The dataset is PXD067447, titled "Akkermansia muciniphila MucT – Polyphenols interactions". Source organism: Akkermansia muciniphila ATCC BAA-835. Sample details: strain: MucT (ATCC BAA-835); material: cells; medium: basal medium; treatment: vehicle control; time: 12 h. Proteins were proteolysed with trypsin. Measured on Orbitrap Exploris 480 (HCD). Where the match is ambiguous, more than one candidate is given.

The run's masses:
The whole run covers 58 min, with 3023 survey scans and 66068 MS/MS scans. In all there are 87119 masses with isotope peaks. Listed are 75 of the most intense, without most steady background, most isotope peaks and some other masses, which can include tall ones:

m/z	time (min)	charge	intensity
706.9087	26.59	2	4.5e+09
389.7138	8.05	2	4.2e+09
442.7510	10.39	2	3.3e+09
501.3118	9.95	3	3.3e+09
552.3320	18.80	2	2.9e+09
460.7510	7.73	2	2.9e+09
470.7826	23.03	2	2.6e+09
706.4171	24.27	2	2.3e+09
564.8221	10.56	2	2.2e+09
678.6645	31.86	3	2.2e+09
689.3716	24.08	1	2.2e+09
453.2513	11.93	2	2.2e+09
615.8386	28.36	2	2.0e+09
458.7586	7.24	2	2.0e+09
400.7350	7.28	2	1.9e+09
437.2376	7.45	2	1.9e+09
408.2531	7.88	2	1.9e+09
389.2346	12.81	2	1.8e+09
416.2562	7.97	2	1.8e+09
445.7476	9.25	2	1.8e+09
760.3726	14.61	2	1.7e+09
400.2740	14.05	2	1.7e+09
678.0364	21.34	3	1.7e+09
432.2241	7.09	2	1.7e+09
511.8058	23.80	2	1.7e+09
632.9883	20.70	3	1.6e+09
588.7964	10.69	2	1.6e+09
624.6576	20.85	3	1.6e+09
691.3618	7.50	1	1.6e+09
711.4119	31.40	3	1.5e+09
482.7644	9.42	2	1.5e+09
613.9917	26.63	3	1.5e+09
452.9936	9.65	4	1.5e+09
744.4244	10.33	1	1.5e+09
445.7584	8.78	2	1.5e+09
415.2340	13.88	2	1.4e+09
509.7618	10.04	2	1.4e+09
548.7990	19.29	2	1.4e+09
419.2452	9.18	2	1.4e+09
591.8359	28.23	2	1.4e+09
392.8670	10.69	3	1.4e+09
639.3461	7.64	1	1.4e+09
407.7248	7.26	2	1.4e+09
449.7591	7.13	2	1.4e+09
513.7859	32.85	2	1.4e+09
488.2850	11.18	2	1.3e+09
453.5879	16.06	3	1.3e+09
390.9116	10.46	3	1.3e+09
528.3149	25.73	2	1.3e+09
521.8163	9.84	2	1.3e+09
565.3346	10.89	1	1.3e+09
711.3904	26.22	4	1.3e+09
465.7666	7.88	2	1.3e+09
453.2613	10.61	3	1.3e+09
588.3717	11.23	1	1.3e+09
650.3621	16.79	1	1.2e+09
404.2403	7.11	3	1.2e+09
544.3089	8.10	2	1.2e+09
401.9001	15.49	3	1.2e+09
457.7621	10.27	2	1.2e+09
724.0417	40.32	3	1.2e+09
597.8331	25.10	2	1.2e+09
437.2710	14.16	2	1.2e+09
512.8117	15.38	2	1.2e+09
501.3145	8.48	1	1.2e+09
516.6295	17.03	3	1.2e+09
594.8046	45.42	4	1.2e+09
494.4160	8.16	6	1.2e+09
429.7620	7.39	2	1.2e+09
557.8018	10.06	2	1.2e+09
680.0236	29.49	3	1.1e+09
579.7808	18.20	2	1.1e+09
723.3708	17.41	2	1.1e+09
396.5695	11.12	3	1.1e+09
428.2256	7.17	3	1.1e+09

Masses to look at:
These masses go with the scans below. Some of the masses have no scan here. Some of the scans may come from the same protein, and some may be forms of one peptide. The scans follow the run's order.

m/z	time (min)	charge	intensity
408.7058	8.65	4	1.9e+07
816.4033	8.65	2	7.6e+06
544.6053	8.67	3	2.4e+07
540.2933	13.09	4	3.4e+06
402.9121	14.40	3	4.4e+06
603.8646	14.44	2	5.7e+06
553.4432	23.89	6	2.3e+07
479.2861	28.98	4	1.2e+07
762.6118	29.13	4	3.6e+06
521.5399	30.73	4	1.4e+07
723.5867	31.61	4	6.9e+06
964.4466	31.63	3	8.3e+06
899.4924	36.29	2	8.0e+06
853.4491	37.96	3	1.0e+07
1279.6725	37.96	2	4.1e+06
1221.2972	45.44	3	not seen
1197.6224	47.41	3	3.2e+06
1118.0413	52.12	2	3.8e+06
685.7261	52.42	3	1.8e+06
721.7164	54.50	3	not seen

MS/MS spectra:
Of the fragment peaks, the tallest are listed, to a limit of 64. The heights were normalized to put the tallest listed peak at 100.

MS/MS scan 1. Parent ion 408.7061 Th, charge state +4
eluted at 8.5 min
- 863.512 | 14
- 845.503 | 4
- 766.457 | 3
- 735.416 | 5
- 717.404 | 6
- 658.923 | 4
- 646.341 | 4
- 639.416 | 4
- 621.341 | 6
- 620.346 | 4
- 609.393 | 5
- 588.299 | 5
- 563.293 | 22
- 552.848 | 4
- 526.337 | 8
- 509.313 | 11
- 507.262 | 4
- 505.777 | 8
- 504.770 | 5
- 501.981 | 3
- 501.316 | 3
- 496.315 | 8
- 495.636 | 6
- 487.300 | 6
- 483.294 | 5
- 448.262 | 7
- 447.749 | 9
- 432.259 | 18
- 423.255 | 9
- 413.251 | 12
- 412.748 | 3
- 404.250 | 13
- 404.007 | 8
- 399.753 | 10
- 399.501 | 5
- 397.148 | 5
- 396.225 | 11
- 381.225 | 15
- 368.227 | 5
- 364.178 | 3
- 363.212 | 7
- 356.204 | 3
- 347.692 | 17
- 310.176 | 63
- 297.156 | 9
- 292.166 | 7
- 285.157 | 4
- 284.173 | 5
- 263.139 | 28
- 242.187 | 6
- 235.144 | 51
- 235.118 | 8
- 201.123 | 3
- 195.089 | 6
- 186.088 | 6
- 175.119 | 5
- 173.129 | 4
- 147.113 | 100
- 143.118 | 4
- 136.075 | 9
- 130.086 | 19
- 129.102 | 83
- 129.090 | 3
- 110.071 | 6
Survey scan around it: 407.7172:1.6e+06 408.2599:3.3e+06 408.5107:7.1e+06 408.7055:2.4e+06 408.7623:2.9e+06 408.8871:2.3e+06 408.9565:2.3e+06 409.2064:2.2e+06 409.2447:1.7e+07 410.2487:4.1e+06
Fragment assignments:
  175.119 y1
  347.692 y5(2+)
  447.749 y7(2+)
  504.770 y8(2+)
  397.148 b4
  110.071 imm. H
Peptide: SGHDLNNSIHRPER (good)
Source protein: Methanolan biosynthesis EpsI domain-containing protein (Amuc_1469, B2UL18)

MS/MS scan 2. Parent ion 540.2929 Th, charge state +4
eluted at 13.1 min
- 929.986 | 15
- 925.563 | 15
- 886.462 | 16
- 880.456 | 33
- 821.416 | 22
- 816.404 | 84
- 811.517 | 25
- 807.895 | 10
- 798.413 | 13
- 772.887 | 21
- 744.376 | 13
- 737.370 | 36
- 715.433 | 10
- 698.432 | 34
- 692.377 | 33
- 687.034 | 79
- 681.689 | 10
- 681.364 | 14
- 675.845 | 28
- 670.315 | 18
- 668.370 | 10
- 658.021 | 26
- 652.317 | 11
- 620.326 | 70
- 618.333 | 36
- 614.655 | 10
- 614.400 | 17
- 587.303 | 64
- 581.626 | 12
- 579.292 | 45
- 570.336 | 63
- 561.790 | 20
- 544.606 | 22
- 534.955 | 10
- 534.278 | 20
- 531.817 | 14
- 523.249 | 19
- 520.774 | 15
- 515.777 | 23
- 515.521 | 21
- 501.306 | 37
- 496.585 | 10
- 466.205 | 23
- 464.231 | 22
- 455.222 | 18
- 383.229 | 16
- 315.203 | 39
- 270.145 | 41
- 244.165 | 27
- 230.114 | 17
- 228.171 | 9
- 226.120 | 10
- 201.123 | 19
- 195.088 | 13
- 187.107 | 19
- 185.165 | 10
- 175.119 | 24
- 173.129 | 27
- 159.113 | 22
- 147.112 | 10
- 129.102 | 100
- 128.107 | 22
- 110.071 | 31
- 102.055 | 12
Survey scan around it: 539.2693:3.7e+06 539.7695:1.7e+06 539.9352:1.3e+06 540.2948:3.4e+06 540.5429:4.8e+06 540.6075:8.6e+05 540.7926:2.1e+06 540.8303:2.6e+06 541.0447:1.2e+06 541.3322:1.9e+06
Fragment assignments:
  175.119 y1
  561.790 y9(2+)
  618.333 y10(2+)
  675.845 y11(2+)
  744.376 y12(2+)
  496.585 y12(3+)
  772.887 y13(2+)
  816.404 y14(2+)
  544.606 y14(3+)
  880.456 y15(2+)
  587.303 y15(3+)
  929.986 y16(2+)
  620.326 y16(3+)
  658.021 y17(3+)
  687.034 y18(3+)
  187.107 b2
  807.895 y14-NH3(2+)
  159.113 a2
  315.203 int. VKS
  102.055 imm. E
  110.071 imm. H
Peptide: VSIVKSGHDLNNSIHRPER (firm)
Source protein: Methanolan biosynthesis EpsI domain-containing protein (Amuc_1469, B2UL18)

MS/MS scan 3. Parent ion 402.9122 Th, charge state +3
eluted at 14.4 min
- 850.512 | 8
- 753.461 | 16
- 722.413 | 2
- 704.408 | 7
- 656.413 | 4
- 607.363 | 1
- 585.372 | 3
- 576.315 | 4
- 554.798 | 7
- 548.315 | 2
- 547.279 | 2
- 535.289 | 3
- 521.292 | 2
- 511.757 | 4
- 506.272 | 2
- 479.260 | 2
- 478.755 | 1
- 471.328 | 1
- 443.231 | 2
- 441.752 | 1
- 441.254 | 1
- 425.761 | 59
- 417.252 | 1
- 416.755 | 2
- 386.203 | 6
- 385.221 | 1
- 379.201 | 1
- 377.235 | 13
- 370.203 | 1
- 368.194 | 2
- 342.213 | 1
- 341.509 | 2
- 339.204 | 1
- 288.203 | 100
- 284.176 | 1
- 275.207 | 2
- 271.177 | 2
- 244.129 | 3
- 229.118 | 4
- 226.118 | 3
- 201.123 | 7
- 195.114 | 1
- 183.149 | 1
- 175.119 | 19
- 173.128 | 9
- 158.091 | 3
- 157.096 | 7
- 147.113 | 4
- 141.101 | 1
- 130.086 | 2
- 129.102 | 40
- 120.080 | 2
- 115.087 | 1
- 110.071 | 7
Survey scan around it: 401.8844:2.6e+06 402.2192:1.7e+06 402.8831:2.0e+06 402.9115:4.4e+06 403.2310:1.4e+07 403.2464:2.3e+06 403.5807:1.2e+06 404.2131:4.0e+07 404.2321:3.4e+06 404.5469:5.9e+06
Fragment assignments:
  147.113 y1
  275.207 y2
  471.328 y4
  585.372 y6
  656.413 y7
  753.461 y8
  377.235 y8(2+)
  850.512 y9
  425.761 y9(2+)
  157.096 b2
  244.129 b3
  130.086 y1-NH3
  417.252 y9-NH3(2+)
  226.118 b3-H2O
  339.204 b4-H2O
  129.102 a2
  173.128 int. SL-CO
  195.114 int. PP
  201.123 int. SL
  479.260 int. PAGGPV
Peptide: GVSLPPAGGPVKK (firm)
Source protein: L,D-TPase catalytic domain-containing protein (Amuc_0966, B2UQR3)

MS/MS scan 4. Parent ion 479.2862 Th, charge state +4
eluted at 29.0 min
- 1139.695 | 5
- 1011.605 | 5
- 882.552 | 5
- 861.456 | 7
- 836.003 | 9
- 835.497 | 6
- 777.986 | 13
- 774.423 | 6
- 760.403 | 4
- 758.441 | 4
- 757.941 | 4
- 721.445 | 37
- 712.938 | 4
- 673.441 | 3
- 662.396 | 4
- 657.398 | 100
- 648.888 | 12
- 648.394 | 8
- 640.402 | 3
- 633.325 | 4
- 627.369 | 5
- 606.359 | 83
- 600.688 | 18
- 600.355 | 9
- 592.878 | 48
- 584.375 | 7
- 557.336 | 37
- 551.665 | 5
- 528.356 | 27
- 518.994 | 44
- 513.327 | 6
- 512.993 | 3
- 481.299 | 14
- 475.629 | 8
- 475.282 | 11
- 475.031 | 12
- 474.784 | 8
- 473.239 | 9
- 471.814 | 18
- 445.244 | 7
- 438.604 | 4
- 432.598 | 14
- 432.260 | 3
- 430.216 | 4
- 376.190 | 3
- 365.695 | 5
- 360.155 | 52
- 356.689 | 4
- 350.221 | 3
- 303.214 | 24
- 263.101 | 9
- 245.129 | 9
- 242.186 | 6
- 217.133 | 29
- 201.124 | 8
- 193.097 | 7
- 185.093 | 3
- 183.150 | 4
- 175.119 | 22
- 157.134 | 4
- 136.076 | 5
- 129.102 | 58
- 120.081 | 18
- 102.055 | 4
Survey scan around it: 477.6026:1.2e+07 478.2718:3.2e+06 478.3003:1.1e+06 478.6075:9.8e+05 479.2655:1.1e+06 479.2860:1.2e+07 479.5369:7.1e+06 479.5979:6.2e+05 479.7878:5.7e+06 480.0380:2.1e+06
Fragment assignments: -
Peptide: unknown

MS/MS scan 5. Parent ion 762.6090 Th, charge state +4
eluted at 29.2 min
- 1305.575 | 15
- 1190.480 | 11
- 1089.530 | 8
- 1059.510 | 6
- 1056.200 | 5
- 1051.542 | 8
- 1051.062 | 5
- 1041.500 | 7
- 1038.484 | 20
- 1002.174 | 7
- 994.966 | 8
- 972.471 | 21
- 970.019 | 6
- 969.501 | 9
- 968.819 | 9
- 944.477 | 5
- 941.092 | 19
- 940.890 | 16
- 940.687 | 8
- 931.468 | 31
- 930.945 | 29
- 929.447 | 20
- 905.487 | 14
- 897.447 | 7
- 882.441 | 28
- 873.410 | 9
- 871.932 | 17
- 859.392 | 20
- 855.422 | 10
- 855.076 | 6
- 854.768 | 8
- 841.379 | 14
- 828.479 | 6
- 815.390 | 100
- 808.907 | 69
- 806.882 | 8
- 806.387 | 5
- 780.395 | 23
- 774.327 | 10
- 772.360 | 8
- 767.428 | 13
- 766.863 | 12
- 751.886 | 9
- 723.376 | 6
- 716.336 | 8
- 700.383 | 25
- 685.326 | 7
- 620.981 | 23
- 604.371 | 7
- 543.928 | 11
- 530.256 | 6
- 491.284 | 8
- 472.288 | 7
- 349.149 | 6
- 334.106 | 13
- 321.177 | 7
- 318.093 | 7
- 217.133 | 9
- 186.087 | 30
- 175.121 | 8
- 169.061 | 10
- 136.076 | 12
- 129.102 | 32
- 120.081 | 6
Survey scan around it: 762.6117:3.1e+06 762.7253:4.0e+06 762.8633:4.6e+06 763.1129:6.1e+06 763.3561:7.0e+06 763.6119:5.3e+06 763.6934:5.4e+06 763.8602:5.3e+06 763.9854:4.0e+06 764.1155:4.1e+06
Fragment assignments:
  175.121 y1
  716.336 y12(2+)
  766.863 y13(2+)
  815.390 y14(2+)
  543.928 y14(3+)
  871.932 y15(2+)
  929.447 y16(2+)
  994.966 y17(2+)
  1038.484 y18(2+)
  685.326 b6
  772.360 b7
  859.392 b8
  972.471 b9
  1059.510 b10
  530.256 b10(2+)
  1305.575 b12
  806.387 y14-H2O(2+)
  806.882 y14-NH3(2+)
  841.379 b8-H2O
  1041.500 b10-H2O
  944.477 a9
  334.106 int. SMD
  136.076 imm. Y
Peptide: RGEVQDSSISMDLPTGMNPYGWHGTRR (good)
Source protein: Methanolan biosynthesis EpsI domain-containing protein (Amuc_1469, B2UL18)

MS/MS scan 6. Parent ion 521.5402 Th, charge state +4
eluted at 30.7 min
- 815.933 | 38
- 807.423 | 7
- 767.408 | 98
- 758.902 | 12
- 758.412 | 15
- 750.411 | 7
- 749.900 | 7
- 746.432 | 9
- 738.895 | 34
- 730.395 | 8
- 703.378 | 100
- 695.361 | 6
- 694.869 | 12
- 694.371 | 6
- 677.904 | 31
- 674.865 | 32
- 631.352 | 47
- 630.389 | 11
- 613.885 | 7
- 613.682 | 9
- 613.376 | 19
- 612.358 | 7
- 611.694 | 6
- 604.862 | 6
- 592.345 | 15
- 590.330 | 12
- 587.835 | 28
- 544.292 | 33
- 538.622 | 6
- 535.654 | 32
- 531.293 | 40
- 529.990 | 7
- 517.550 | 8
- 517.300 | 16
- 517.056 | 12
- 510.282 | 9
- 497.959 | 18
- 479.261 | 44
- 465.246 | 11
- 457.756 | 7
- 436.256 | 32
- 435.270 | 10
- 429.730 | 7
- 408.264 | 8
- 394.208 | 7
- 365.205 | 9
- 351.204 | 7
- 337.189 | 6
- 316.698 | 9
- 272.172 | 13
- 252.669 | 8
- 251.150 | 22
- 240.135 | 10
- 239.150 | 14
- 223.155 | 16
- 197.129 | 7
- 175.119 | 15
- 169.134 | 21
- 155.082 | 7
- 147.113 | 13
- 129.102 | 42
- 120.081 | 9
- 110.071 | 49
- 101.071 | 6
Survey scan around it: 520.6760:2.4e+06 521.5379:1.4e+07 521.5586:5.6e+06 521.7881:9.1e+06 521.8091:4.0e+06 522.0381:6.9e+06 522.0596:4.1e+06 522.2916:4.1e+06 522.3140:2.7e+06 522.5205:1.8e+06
Fragment assignments:
  175.119 y1
  517.300 y3
  630.389 y4
  457.756 y6(2+)
  531.293 y7(2+)
  587.835 y8(2+)
  631.352 y9(2+)
  674.865 y10(2+)
  703.378 y11(2+)
  738.895 y12(2+)
  767.408 y13(2+)
  815.933 y14(2+)
  544.292 y14(3+)
  750.411 y5-NH3
  694.371 y11-H2O(2+)
  694.869 y11-NH3(2+)
  807.423 y14-NH3(2+)
  239.150 b2-H2O
  240.135 b2-NH3
  120.081 b2-H2O(2+)
  337.189 b3-NH3
  435.270 b4-H2O
  436.256 b4-NH3
  590.330 b6-NH3
  101.071 a1
  155.082 int. PG
  169.134 int. PV-CO
  197.129 int. PV
  223.155 int. HI-CO
  251.150 int. HI
  351.204 int. PVPG
  479.261 int. PVPGAG
  110.071 imm. H
Peptide: QKPVPGAGSSIFFHIWRR (firm)
Source protein: L,D-TPase catalytic domain-containing protein (Amuc_0966, B2UQR3)

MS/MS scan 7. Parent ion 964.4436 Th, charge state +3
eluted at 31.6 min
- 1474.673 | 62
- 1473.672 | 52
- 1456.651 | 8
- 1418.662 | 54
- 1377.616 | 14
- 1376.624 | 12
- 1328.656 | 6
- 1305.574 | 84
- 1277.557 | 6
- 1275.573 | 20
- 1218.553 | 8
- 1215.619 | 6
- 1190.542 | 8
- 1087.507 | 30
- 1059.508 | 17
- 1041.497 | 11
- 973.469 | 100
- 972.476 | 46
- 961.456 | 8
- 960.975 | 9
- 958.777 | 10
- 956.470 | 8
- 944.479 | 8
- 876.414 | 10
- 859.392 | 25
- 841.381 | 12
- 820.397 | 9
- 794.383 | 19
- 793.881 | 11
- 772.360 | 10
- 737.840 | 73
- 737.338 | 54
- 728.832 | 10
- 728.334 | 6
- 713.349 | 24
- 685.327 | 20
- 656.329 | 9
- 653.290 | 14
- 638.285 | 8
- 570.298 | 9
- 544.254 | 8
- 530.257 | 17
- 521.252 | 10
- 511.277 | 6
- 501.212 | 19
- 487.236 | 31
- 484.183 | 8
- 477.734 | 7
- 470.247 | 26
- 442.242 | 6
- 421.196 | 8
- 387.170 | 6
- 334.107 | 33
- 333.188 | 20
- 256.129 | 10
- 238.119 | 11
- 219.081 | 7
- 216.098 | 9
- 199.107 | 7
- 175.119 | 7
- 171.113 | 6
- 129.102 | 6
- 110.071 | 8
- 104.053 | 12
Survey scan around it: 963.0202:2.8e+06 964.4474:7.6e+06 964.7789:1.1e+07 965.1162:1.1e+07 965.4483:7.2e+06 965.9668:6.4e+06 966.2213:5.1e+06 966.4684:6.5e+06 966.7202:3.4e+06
Compared with scan 5, the neutral mass is about 156.10 Da lighter. The peaks in common include scan 5's b6, b7, b8, b9, b10, b10(2+), b12 and y1. Shifted by that mass, divided by the ion's charge: scan 5's y12(2+) to 638.285 (y11(2+) here), y14(2+) to 737.338 (y13(2+) here), y15(2+) to 793.881 (y14(2+) here).
Fragment assignments:
  175.119 y1
  333.188 y3
  470.247 y4
  656.329 y5
  713.349 y6
  876.414 y7
  973.469 y8
  487.236 y8(2+)
  1087.507 y9
  544.254 y9(2+)
  1218.553 y10
  1275.573 y11
  638.285 y11(2+)
  1376.624 y12
  1473.672 y13
  737.338 y13(2+)
  793.881 y14(2+)
  442.242 b4
  570.298 b5
  685.327 b6
  772.360 b7
  859.392 b8
  972.476 b9
  1059.508 b10
  530.257 b10(2+)
  1190.542 b11
  1305.574 b12
  653.290 b12(2+)
  1418.662 b13
  1456.651 y13-NH3
  728.334 y13-H2O(2+)
  728.832 y13-NH3(2+)
  841.381 b8-H2O
  421.196 b8-H2O(2+)
  477.734 b9-H2O(2+)
  1041.497 b10-H2O
  521.252 b10-H2O(2+)
  944.479 a9
  958.777 precursor-NH3(3+)
  171.113 int. PT-CO
  199.107 int. PT
  219.081 int. SM
  238.119 int. PTG-H2O
  256.129 int. PTG
  334.107 int. SMD
  387.170 int. PTGM
  501.212 int. PTGMN
  104.053 imm. M
  110.071 imm. H
  737.840 y13(2+) isotope
  794.383 y14(2+) isotope
  1377.616 y12 isotope
  1474.673 y13 isotope
Peptide: RGEVQDSSISMDLPTGMNPYGWHGTR (firm)
Source protein: Methanolan biosynthesis EpsI domain-containing protein (Amuc_1469, B2UL18)

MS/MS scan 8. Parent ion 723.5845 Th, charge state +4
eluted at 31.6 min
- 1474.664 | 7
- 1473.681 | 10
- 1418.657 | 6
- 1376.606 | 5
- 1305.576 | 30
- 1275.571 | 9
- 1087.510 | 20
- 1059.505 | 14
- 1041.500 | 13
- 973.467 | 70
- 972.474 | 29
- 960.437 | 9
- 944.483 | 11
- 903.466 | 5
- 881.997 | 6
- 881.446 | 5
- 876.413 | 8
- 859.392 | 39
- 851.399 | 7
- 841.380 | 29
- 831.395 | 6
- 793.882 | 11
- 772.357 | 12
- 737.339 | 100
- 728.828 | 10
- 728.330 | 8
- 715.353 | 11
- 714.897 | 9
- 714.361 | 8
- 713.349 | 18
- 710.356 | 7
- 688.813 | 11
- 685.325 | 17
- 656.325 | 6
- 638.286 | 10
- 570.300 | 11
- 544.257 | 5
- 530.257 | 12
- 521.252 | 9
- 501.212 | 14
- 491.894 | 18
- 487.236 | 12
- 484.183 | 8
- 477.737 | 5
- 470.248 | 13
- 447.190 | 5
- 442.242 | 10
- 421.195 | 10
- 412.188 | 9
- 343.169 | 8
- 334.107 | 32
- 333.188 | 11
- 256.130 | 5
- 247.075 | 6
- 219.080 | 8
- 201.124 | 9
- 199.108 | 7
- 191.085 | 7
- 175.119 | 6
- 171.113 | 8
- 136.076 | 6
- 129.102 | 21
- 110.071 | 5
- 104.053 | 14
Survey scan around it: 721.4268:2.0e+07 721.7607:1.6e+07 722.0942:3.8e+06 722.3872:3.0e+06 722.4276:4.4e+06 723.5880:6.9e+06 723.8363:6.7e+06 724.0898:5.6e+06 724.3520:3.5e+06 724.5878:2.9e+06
The same neutral mass as scan 7, at another charge and at about the same time. Recurring here: scan 7's y9, y9(2+), y11, y11(2+), y12, y13, y13(2+) and y14(2+).
Fragment assignments:
  175.119 y1
  333.188 y3
  470.248 y4
  656.325 y5
  713.349 y6
  876.413 y7
  973.467 y8
  487.236 y8(2+)
  1087.510 y9
  544.257 y9(2+)
  1275.571 y11
  638.286 y11(2+)
  1376.606 y12
  688.813 y12(2+)
  1473.681 y13
  737.339 y13(2+)
  491.894 y13(3+)
  793.882 y14(2+)
  851.399 y15(2+)
  960.437 y17(2+)
  343.169 b3
  442.242 b4
  570.300 b5
  685.325 b6
  772.357 b7
  859.392 b8
  972.474 b9
  1059.505 b10
  530.257 b10(2+)
  1305.576 b12
  1418.657 b13
  728.330 y13-H2O(2+)
  728.828 y13-NH3(2+)
  841.380 b8-H2O
  421.195 b8-H2O(2+)
  477.737 b9-H2O(2+)
  1041.500 b10-H2O
  521.252 b10-H2O(2+)
  831.395 a8
  944.483 a9
  171.113 int. PT-CO
  191.085 int. SM-CO
  199.108 int. PT
  201.124 int. SI
  219.080 int. SM
  247.075 int. MD
  256.130 int. PTG
  334.107 int. SMD
  447.190 int. ISMD
  501.212 int. PTGMN
  104.053 imm. M
  110.071 imm. H
  136.076 imm. Y
Peptide: RGEVQDSSISMDLPTGMNPYGWHGTR (firm)
Source protein: Methanolan biosynthesis EpsI domain-containing protein (Amuc_1469, B2UL18)

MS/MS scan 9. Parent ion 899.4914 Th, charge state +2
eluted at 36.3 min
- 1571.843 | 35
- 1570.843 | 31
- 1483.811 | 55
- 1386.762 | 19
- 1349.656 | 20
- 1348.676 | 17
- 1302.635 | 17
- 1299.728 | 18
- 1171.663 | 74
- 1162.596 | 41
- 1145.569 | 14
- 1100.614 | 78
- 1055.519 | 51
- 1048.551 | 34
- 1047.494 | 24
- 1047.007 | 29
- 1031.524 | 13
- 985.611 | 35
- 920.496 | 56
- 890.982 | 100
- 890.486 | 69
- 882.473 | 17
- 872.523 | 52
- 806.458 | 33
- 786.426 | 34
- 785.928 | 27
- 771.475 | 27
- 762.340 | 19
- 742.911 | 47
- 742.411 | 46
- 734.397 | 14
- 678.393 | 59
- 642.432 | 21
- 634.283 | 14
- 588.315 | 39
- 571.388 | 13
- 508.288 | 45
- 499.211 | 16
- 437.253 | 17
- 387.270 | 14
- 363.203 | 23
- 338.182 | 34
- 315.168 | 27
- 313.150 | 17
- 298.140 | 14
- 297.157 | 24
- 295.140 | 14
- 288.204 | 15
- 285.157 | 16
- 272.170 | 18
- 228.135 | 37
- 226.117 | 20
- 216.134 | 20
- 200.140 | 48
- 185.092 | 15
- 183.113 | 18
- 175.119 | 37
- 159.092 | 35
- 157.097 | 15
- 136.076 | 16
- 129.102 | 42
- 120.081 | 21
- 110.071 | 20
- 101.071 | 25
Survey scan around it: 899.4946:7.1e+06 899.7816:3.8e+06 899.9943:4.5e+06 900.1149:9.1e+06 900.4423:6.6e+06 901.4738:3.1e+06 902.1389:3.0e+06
Fragment assignments:
  175.119 y1
  288.204 y2
  387.270 y3
  571.388 y5
  642.432 y6
  771.475 y7
  872.523 y8
  985.611 y9
  1171.663 y11
  1299.728 y12
  1386.762 y13
  1483.811 y14
  742.411 y14(2+)
  1570.843 y15
  785.928 y15(2+)
  228.135 b2
  315.168 b3
  297.157 b3-H2O
  298.140 b3-NH3
  101.071 a1
  200.140 a2
  890.486 precursor-H2O(2+)
  890.982 precursor-NH3(2+)
  157.097 int. SP-CO
  185.092 int. SP
  295.140 int. PSQ-H2O
  313.150 int. PSQ
  742.911 y14(2+) isotope
  786.426 y15(2+) isotope
  1571.843 y15 isotope
Peptide: QVSPSQADLTEAALVLR (firm)
Source protein: Sec-independent protein translocase protein TatC (tatC, B2UN92)
Likely co-fragmented peptide: SKFPQPPYFEQWNQNQGIAVYR/3 at m/z 899.78, with b2 216.134, y2 338.182, b3 363.203, y3 437.253, y4 508.288, b5 588.315, y6 678.393, y7 806.458, y8 920.496, y9 1048.551, y10 1162.596, y11 1348.676, b11 1349.656

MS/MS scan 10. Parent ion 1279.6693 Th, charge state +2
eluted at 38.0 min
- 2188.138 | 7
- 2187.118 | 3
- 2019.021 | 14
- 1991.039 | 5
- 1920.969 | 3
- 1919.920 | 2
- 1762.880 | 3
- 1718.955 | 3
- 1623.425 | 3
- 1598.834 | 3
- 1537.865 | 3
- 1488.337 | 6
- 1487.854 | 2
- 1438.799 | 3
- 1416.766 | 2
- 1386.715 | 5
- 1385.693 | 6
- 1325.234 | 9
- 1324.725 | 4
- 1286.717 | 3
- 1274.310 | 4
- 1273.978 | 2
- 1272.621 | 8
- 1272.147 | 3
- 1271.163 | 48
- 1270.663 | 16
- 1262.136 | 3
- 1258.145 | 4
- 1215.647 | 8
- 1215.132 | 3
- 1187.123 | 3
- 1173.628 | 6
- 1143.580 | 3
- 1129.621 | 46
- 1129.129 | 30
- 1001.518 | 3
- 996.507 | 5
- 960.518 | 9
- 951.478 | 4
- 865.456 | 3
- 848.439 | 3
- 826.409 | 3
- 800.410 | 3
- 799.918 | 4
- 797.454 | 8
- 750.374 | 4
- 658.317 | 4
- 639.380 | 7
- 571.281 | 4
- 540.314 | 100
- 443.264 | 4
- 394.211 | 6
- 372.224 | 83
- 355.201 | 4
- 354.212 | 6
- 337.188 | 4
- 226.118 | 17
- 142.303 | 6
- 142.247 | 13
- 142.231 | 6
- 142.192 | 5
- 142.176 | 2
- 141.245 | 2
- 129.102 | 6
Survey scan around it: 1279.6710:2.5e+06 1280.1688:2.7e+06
Fragment assignments:
  372.224 y3
  443.264 y4
  540.314 y5
  639.380 y6
  797.454 y8
  960.518 y9
  1173.628 y12
  1286.717 y13
  1129.129 y22(2+)
  1215.132 y24(2+)
  571.281 b5
  658.317 b6
  826.409 b8
  996.507 b10
  1143.580 b11
  1272.621 b12
  1385.693 b13
  750.374 b15(2+)
  1598.834 b16
  799.918 b16(2+)
  1919.920 b19
  2019.021 b20
  2187.118 b22
  129.102 y1-H2O
  354.212 y3-H2O
  355.201 y3-NH3
  951.478 b19-H2O(2+)
  1001.518 b20-NH3(2+)
  1270.663 precursor-H2O(2+)
  1271.163 precursor-NH3(2+)
  226.118 int. PQ
  394.211 int. PAPQ
  1129.621 y22(2+) isotope
  2188.138 b22 isotope
Peptide: EGDLRSPAGIFELGGVYGTVPAPQK (firm)
Source protein: L,D-TPase catalytic domain-containing protein (Amuc_0966, B2UQR3)

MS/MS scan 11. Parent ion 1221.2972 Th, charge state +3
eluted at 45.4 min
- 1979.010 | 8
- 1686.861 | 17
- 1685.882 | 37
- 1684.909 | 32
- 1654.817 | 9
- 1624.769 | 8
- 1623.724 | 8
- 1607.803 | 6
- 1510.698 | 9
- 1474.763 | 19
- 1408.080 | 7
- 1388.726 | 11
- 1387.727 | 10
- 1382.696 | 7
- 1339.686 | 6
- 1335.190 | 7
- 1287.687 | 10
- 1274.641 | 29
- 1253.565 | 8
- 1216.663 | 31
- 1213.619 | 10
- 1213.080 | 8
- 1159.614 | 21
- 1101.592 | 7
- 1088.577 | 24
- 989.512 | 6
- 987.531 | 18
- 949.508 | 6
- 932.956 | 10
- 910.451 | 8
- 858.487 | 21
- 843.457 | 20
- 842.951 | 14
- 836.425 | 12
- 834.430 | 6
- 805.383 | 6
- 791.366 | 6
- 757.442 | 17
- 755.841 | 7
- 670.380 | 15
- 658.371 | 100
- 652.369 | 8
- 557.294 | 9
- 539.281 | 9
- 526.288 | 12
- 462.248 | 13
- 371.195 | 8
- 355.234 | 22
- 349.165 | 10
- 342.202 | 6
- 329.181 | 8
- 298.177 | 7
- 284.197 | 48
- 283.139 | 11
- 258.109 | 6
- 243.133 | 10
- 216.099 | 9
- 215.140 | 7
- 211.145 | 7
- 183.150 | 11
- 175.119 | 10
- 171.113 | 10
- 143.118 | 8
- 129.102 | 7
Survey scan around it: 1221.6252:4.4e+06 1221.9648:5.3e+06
Fragment assignments:
  175.119 y1
  349.165 y2
  462.248 y3
  658.371 y5
  757.442 y6
  858.487 y7
  987.531 y8
  1088.577 y9
  1274.641 y11
  1387.727 y12
  1474.763 y13
  1684.909 y15
  842.951 y15(2+)
  171.113 b2
  284.197 b3
  355.234 b4
  1607.803 b15
  932.956 b17(2+)
  1213.619 b12-NH3
  143.118 a2
  183.150 int. LP-CO
  211.145 int. LP
  215.140 int. EL-CO
  243.133 int. EL
  258.109 int. QE
  298.177 int. PIS
  371.195 int. QEL
  526.288 int. PISLD
  843.457 y15(2+) isotope
  1388.726 y12 isotope
Peptide: GILAPDTEFSKADYVQELPISLDATETVPVLC[Propionamide]R (good)
Source protein: Methanolan biosynthesis EpsI domain-containing protein (Amuc_1469, B2UL18)

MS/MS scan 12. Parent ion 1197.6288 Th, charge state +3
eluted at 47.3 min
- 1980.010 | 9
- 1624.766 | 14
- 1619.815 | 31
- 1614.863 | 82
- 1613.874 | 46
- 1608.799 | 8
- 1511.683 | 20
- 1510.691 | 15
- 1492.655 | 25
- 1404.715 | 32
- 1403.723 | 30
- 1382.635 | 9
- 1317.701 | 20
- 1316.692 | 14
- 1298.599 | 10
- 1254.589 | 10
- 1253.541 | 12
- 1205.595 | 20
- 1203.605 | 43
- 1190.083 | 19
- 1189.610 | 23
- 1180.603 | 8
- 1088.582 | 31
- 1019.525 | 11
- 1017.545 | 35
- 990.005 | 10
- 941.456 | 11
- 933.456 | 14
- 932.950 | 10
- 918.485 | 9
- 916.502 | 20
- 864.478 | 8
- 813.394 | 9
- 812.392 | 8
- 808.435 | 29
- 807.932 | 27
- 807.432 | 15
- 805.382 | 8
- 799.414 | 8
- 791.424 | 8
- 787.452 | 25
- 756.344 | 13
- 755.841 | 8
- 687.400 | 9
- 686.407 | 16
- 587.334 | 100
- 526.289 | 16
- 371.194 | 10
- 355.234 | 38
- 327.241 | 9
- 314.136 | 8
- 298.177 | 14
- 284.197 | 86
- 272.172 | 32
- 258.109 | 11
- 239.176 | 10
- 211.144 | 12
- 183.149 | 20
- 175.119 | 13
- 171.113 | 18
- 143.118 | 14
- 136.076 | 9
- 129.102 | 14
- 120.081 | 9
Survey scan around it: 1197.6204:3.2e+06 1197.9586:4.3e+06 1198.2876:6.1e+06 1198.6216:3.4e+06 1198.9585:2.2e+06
Relative to scan 11, this peptide measures about 71.01 Da lighter. Recurring here: that scan's b2, b3, b4, b17(2+) and y1. Shifted by that mass, divided by the ion's charge: that scan's y12 to 1316.692, y15 to 1613.874, y15(2+) to 807.432.
Fragment assignments:
  175.119 y1
  587.334 y5
  686.407 y6
  787.452 y7
  916.502 y8
  1017.545 y9
  1088.582 y10
  1203.605 y11
  1316.692 y12
  1403.723 y13
  1613.874 y15
  807.432 y15(2+)
  171.113 b2
  284.197 b3
  355.234 b4
  932.950 b17(2+)
  143.118 a2
  327.241 a4
  183.149 int. LP-CO
  211.144 int. LP
  258.109 int. QE
  298.177 int. PIS
  314.136 int. PDT
  371.194 int. QEL
  526.289 int. PISLD
  120.081 imm. F
  136.076 imm. Y
  807.932 y15(2+) isotope
  808.435 y15(2+) 2nd isotope
  933.456 b17(2+) isotope
  1317.701 y12 isotope
  1404.715 y13 isotope
Peptide: GILAPDTEFSKADYVQELPISLDATETVPVLCR (good)
Source protein: Methanolan biosynthesis EpsI domain-containing protein (Amuc_1469, B2UL18)

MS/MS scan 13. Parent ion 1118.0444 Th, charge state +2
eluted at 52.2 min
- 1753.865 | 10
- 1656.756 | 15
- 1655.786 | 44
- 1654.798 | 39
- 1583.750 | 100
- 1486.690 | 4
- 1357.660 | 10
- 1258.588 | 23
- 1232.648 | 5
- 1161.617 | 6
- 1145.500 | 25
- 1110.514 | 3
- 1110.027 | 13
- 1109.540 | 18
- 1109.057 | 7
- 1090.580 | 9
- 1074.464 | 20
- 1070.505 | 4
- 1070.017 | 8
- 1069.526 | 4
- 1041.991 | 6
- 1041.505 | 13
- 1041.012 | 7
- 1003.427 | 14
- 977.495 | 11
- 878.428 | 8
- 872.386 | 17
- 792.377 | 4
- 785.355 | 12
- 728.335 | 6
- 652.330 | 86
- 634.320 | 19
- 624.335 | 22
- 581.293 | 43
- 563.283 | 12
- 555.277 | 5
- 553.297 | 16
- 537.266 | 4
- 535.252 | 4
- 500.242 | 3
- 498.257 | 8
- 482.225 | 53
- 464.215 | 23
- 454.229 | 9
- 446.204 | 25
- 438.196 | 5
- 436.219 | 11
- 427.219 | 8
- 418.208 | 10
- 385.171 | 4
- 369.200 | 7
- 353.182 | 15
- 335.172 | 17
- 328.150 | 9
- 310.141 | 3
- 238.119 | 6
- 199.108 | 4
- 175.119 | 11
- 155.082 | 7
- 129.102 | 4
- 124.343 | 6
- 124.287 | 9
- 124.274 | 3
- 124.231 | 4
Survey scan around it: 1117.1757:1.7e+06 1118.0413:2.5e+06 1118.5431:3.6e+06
Fragment assignments: -
Peptide: unidentified

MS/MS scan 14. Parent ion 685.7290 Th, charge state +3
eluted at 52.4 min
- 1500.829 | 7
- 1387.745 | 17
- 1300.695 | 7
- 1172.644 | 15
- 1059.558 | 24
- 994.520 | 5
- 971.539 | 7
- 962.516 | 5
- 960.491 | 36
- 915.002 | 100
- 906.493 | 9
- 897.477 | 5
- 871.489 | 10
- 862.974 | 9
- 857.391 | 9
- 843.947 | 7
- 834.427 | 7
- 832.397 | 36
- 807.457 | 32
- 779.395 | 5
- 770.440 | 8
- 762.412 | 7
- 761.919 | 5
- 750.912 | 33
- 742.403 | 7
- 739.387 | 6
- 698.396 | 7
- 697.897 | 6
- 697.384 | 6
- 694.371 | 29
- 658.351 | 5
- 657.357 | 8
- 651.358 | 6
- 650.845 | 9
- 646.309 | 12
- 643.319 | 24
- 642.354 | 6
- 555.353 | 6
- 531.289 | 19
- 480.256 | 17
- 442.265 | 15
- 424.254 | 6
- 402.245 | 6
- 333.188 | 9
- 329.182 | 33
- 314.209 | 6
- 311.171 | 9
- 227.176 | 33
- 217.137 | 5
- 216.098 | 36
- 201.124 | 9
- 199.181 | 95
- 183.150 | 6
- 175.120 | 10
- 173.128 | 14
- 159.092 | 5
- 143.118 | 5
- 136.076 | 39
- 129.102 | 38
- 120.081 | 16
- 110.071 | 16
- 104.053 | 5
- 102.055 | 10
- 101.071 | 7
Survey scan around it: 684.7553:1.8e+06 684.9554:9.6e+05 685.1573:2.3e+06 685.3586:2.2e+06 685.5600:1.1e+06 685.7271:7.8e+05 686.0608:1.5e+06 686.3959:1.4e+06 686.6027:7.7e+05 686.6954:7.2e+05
Fragment assignments:
  175.120 y1
  402.245 y3
  531.289 y4
  646.309 y5
  832.397 y6
  960.491 y7
  1059.558 y8
  1172.644 y9
  1300.695 y10
  650.845 y10(2+)
  1387.745 y11
  694.371 y11(2+)
  1500.829 y12
  750.912 y12(2+)
  807.457 y13(2+)
  871.489 y14(2+)
  915.002 y15(2+)
  971.539 y16(2+)
  227.176 b2
  314.209 b3
  442.265 b4
  555.353 b5
  742.403 y12-NH3(2+)
  862.974 y14-NH3(2+)
  906.493 y15-NH3(2+)
  424.254 b4-H2O
  199.181 a2
  173.128 int. IS-CO
  201.124 int. IS
  216.098 int. SQ
  311.171 int. ISQ-H2O
  329.182 int. ISQ
  101.071 imm. Q
  102.055 imm. E
  159.092 imm. W
Peptide: LISQLLSQLVKWDELNR (firm)
Source protein: Methanolan biosynthesis EpsI domain-containing protein (Amuc_1469, B2UL18)

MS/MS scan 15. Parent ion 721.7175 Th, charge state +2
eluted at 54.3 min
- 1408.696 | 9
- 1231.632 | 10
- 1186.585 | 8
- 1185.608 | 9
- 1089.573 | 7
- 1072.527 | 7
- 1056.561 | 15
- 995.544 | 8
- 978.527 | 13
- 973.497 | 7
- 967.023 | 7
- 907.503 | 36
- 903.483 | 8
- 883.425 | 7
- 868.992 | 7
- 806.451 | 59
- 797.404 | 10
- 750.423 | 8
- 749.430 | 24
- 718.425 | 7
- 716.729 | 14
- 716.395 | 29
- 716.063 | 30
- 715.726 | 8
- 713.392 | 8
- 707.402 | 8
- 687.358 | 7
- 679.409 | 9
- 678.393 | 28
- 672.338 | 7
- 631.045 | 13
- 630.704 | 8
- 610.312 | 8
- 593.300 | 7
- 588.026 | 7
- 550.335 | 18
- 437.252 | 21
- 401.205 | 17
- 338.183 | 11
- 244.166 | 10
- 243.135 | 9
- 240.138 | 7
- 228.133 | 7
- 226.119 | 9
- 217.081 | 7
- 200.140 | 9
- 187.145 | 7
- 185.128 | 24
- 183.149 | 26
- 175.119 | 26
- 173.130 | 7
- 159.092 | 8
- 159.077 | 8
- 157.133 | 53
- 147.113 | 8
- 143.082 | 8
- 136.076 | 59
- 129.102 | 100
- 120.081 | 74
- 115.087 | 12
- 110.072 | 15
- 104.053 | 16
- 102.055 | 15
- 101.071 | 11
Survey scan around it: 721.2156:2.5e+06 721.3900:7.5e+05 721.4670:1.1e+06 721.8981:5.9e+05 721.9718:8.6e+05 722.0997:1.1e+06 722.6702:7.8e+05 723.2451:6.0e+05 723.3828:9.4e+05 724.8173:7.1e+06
Fragment assignments: -
Peptide: none found
Seems to contain ions of: AIDTLKLEGDEATGAQIVYR/3 at m/z 721.72, with y1 175.119, b2 185.128, y2 338.183, b4 401.205, y3 437.252, y4 550.335, y5 678.393, y6 749.430, y7 806.451, y8 907.503, b10 1056.561

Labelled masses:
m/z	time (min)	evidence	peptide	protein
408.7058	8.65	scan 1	SGHDLNNSIHRPER	Methanolan biosynthesis EpsI domain-containing protein (B2UL18)
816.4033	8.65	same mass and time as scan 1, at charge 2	SGHDLNNSIHRPER	Methanolan biosynthesis EpsI domain-containing protein (B2UL18)
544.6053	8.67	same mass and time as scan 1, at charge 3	SGHDLNNSIHRPER	Methanolan biosynthesis EpsI domain-containing protein (B2UL18)
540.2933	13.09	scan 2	VSIVKSGHDLNNSIHRPER	Methanolan biosynthesis EpsI domain-containing protein (B2UL18)
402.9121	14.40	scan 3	GVSLPPAGGPVKK	L,D-TPase catalytic domain-containing protein (B2UQR3)
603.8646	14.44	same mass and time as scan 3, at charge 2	GVSLPPAGGPVKK	L,D-TPase catalytic domain-containing protein (B2UQR3)
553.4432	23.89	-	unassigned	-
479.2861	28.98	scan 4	unassigned	-
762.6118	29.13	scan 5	RGEVQDSSISMDLPTGMNPYGWHGTRR	Methanolan biosynthesis EpsI domain-containing protein (B2UL18)
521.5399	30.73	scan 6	QKPVPGAGSSIFFHIWRR	L,D-TPase catalytic domain-containing protein (B2UQR3)
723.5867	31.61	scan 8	RGEVQDSSISMDLPTGMNPYGWHGTR	Methanolan biosynthesis EpsI domain-containing protein (B2UL18)
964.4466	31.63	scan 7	RGEVQDSSISMDLPTGMNPYGWHGTR	Methanolan biosynthesis EpsI domain-containing protein (B2UL18)
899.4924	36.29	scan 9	QVSPSQADLTEAALVLR	tatC
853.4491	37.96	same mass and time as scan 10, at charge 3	EGDLRSPAGIFELGGVYGTVPAPQK	L,D-TPase catalytic domain-containing protein (B2UQR3)
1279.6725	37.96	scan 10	EGDLRSPAGIFELGGVYGTVPAPQK	L,D-TPase catalytic domain-containing protein (B2UQR3)
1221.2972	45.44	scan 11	GILAPDTEFSKADYVQELPISLDATETVPVLC[Propionamide]R	Methanolan biosynthesis EpsI domain-containing protein (B2UL18)
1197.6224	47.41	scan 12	GILAPDTEFSKADYVQELPISLDATETVPVLCR	Methanolan biosynthesis EpsI domain-containing protein (B2UL18)
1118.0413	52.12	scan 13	unassigned	-
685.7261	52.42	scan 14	LISQLLSQLVKWDELNR	Methanolan biosynthesis EpsI domain-containing protein (B2UL18)
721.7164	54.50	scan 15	unassigned	-

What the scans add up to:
- Scans 1, 2, 5, 7, 8, 11, 12 and 14: 6 peptides of Methanolan biosynthesis EpsI domain-containing protein (Amuc_1469, B2UL18). These scans cover residues 28-54, 62-113 and 224-240 of its 240 residues.
- Scans 3, 6 and 10: 3 peptides of L,D-TPase catalytic domain-containing protein (Amuc_0966, B2UQR3). These scans cover residues 78-115 and 181-198 of its 248 residues.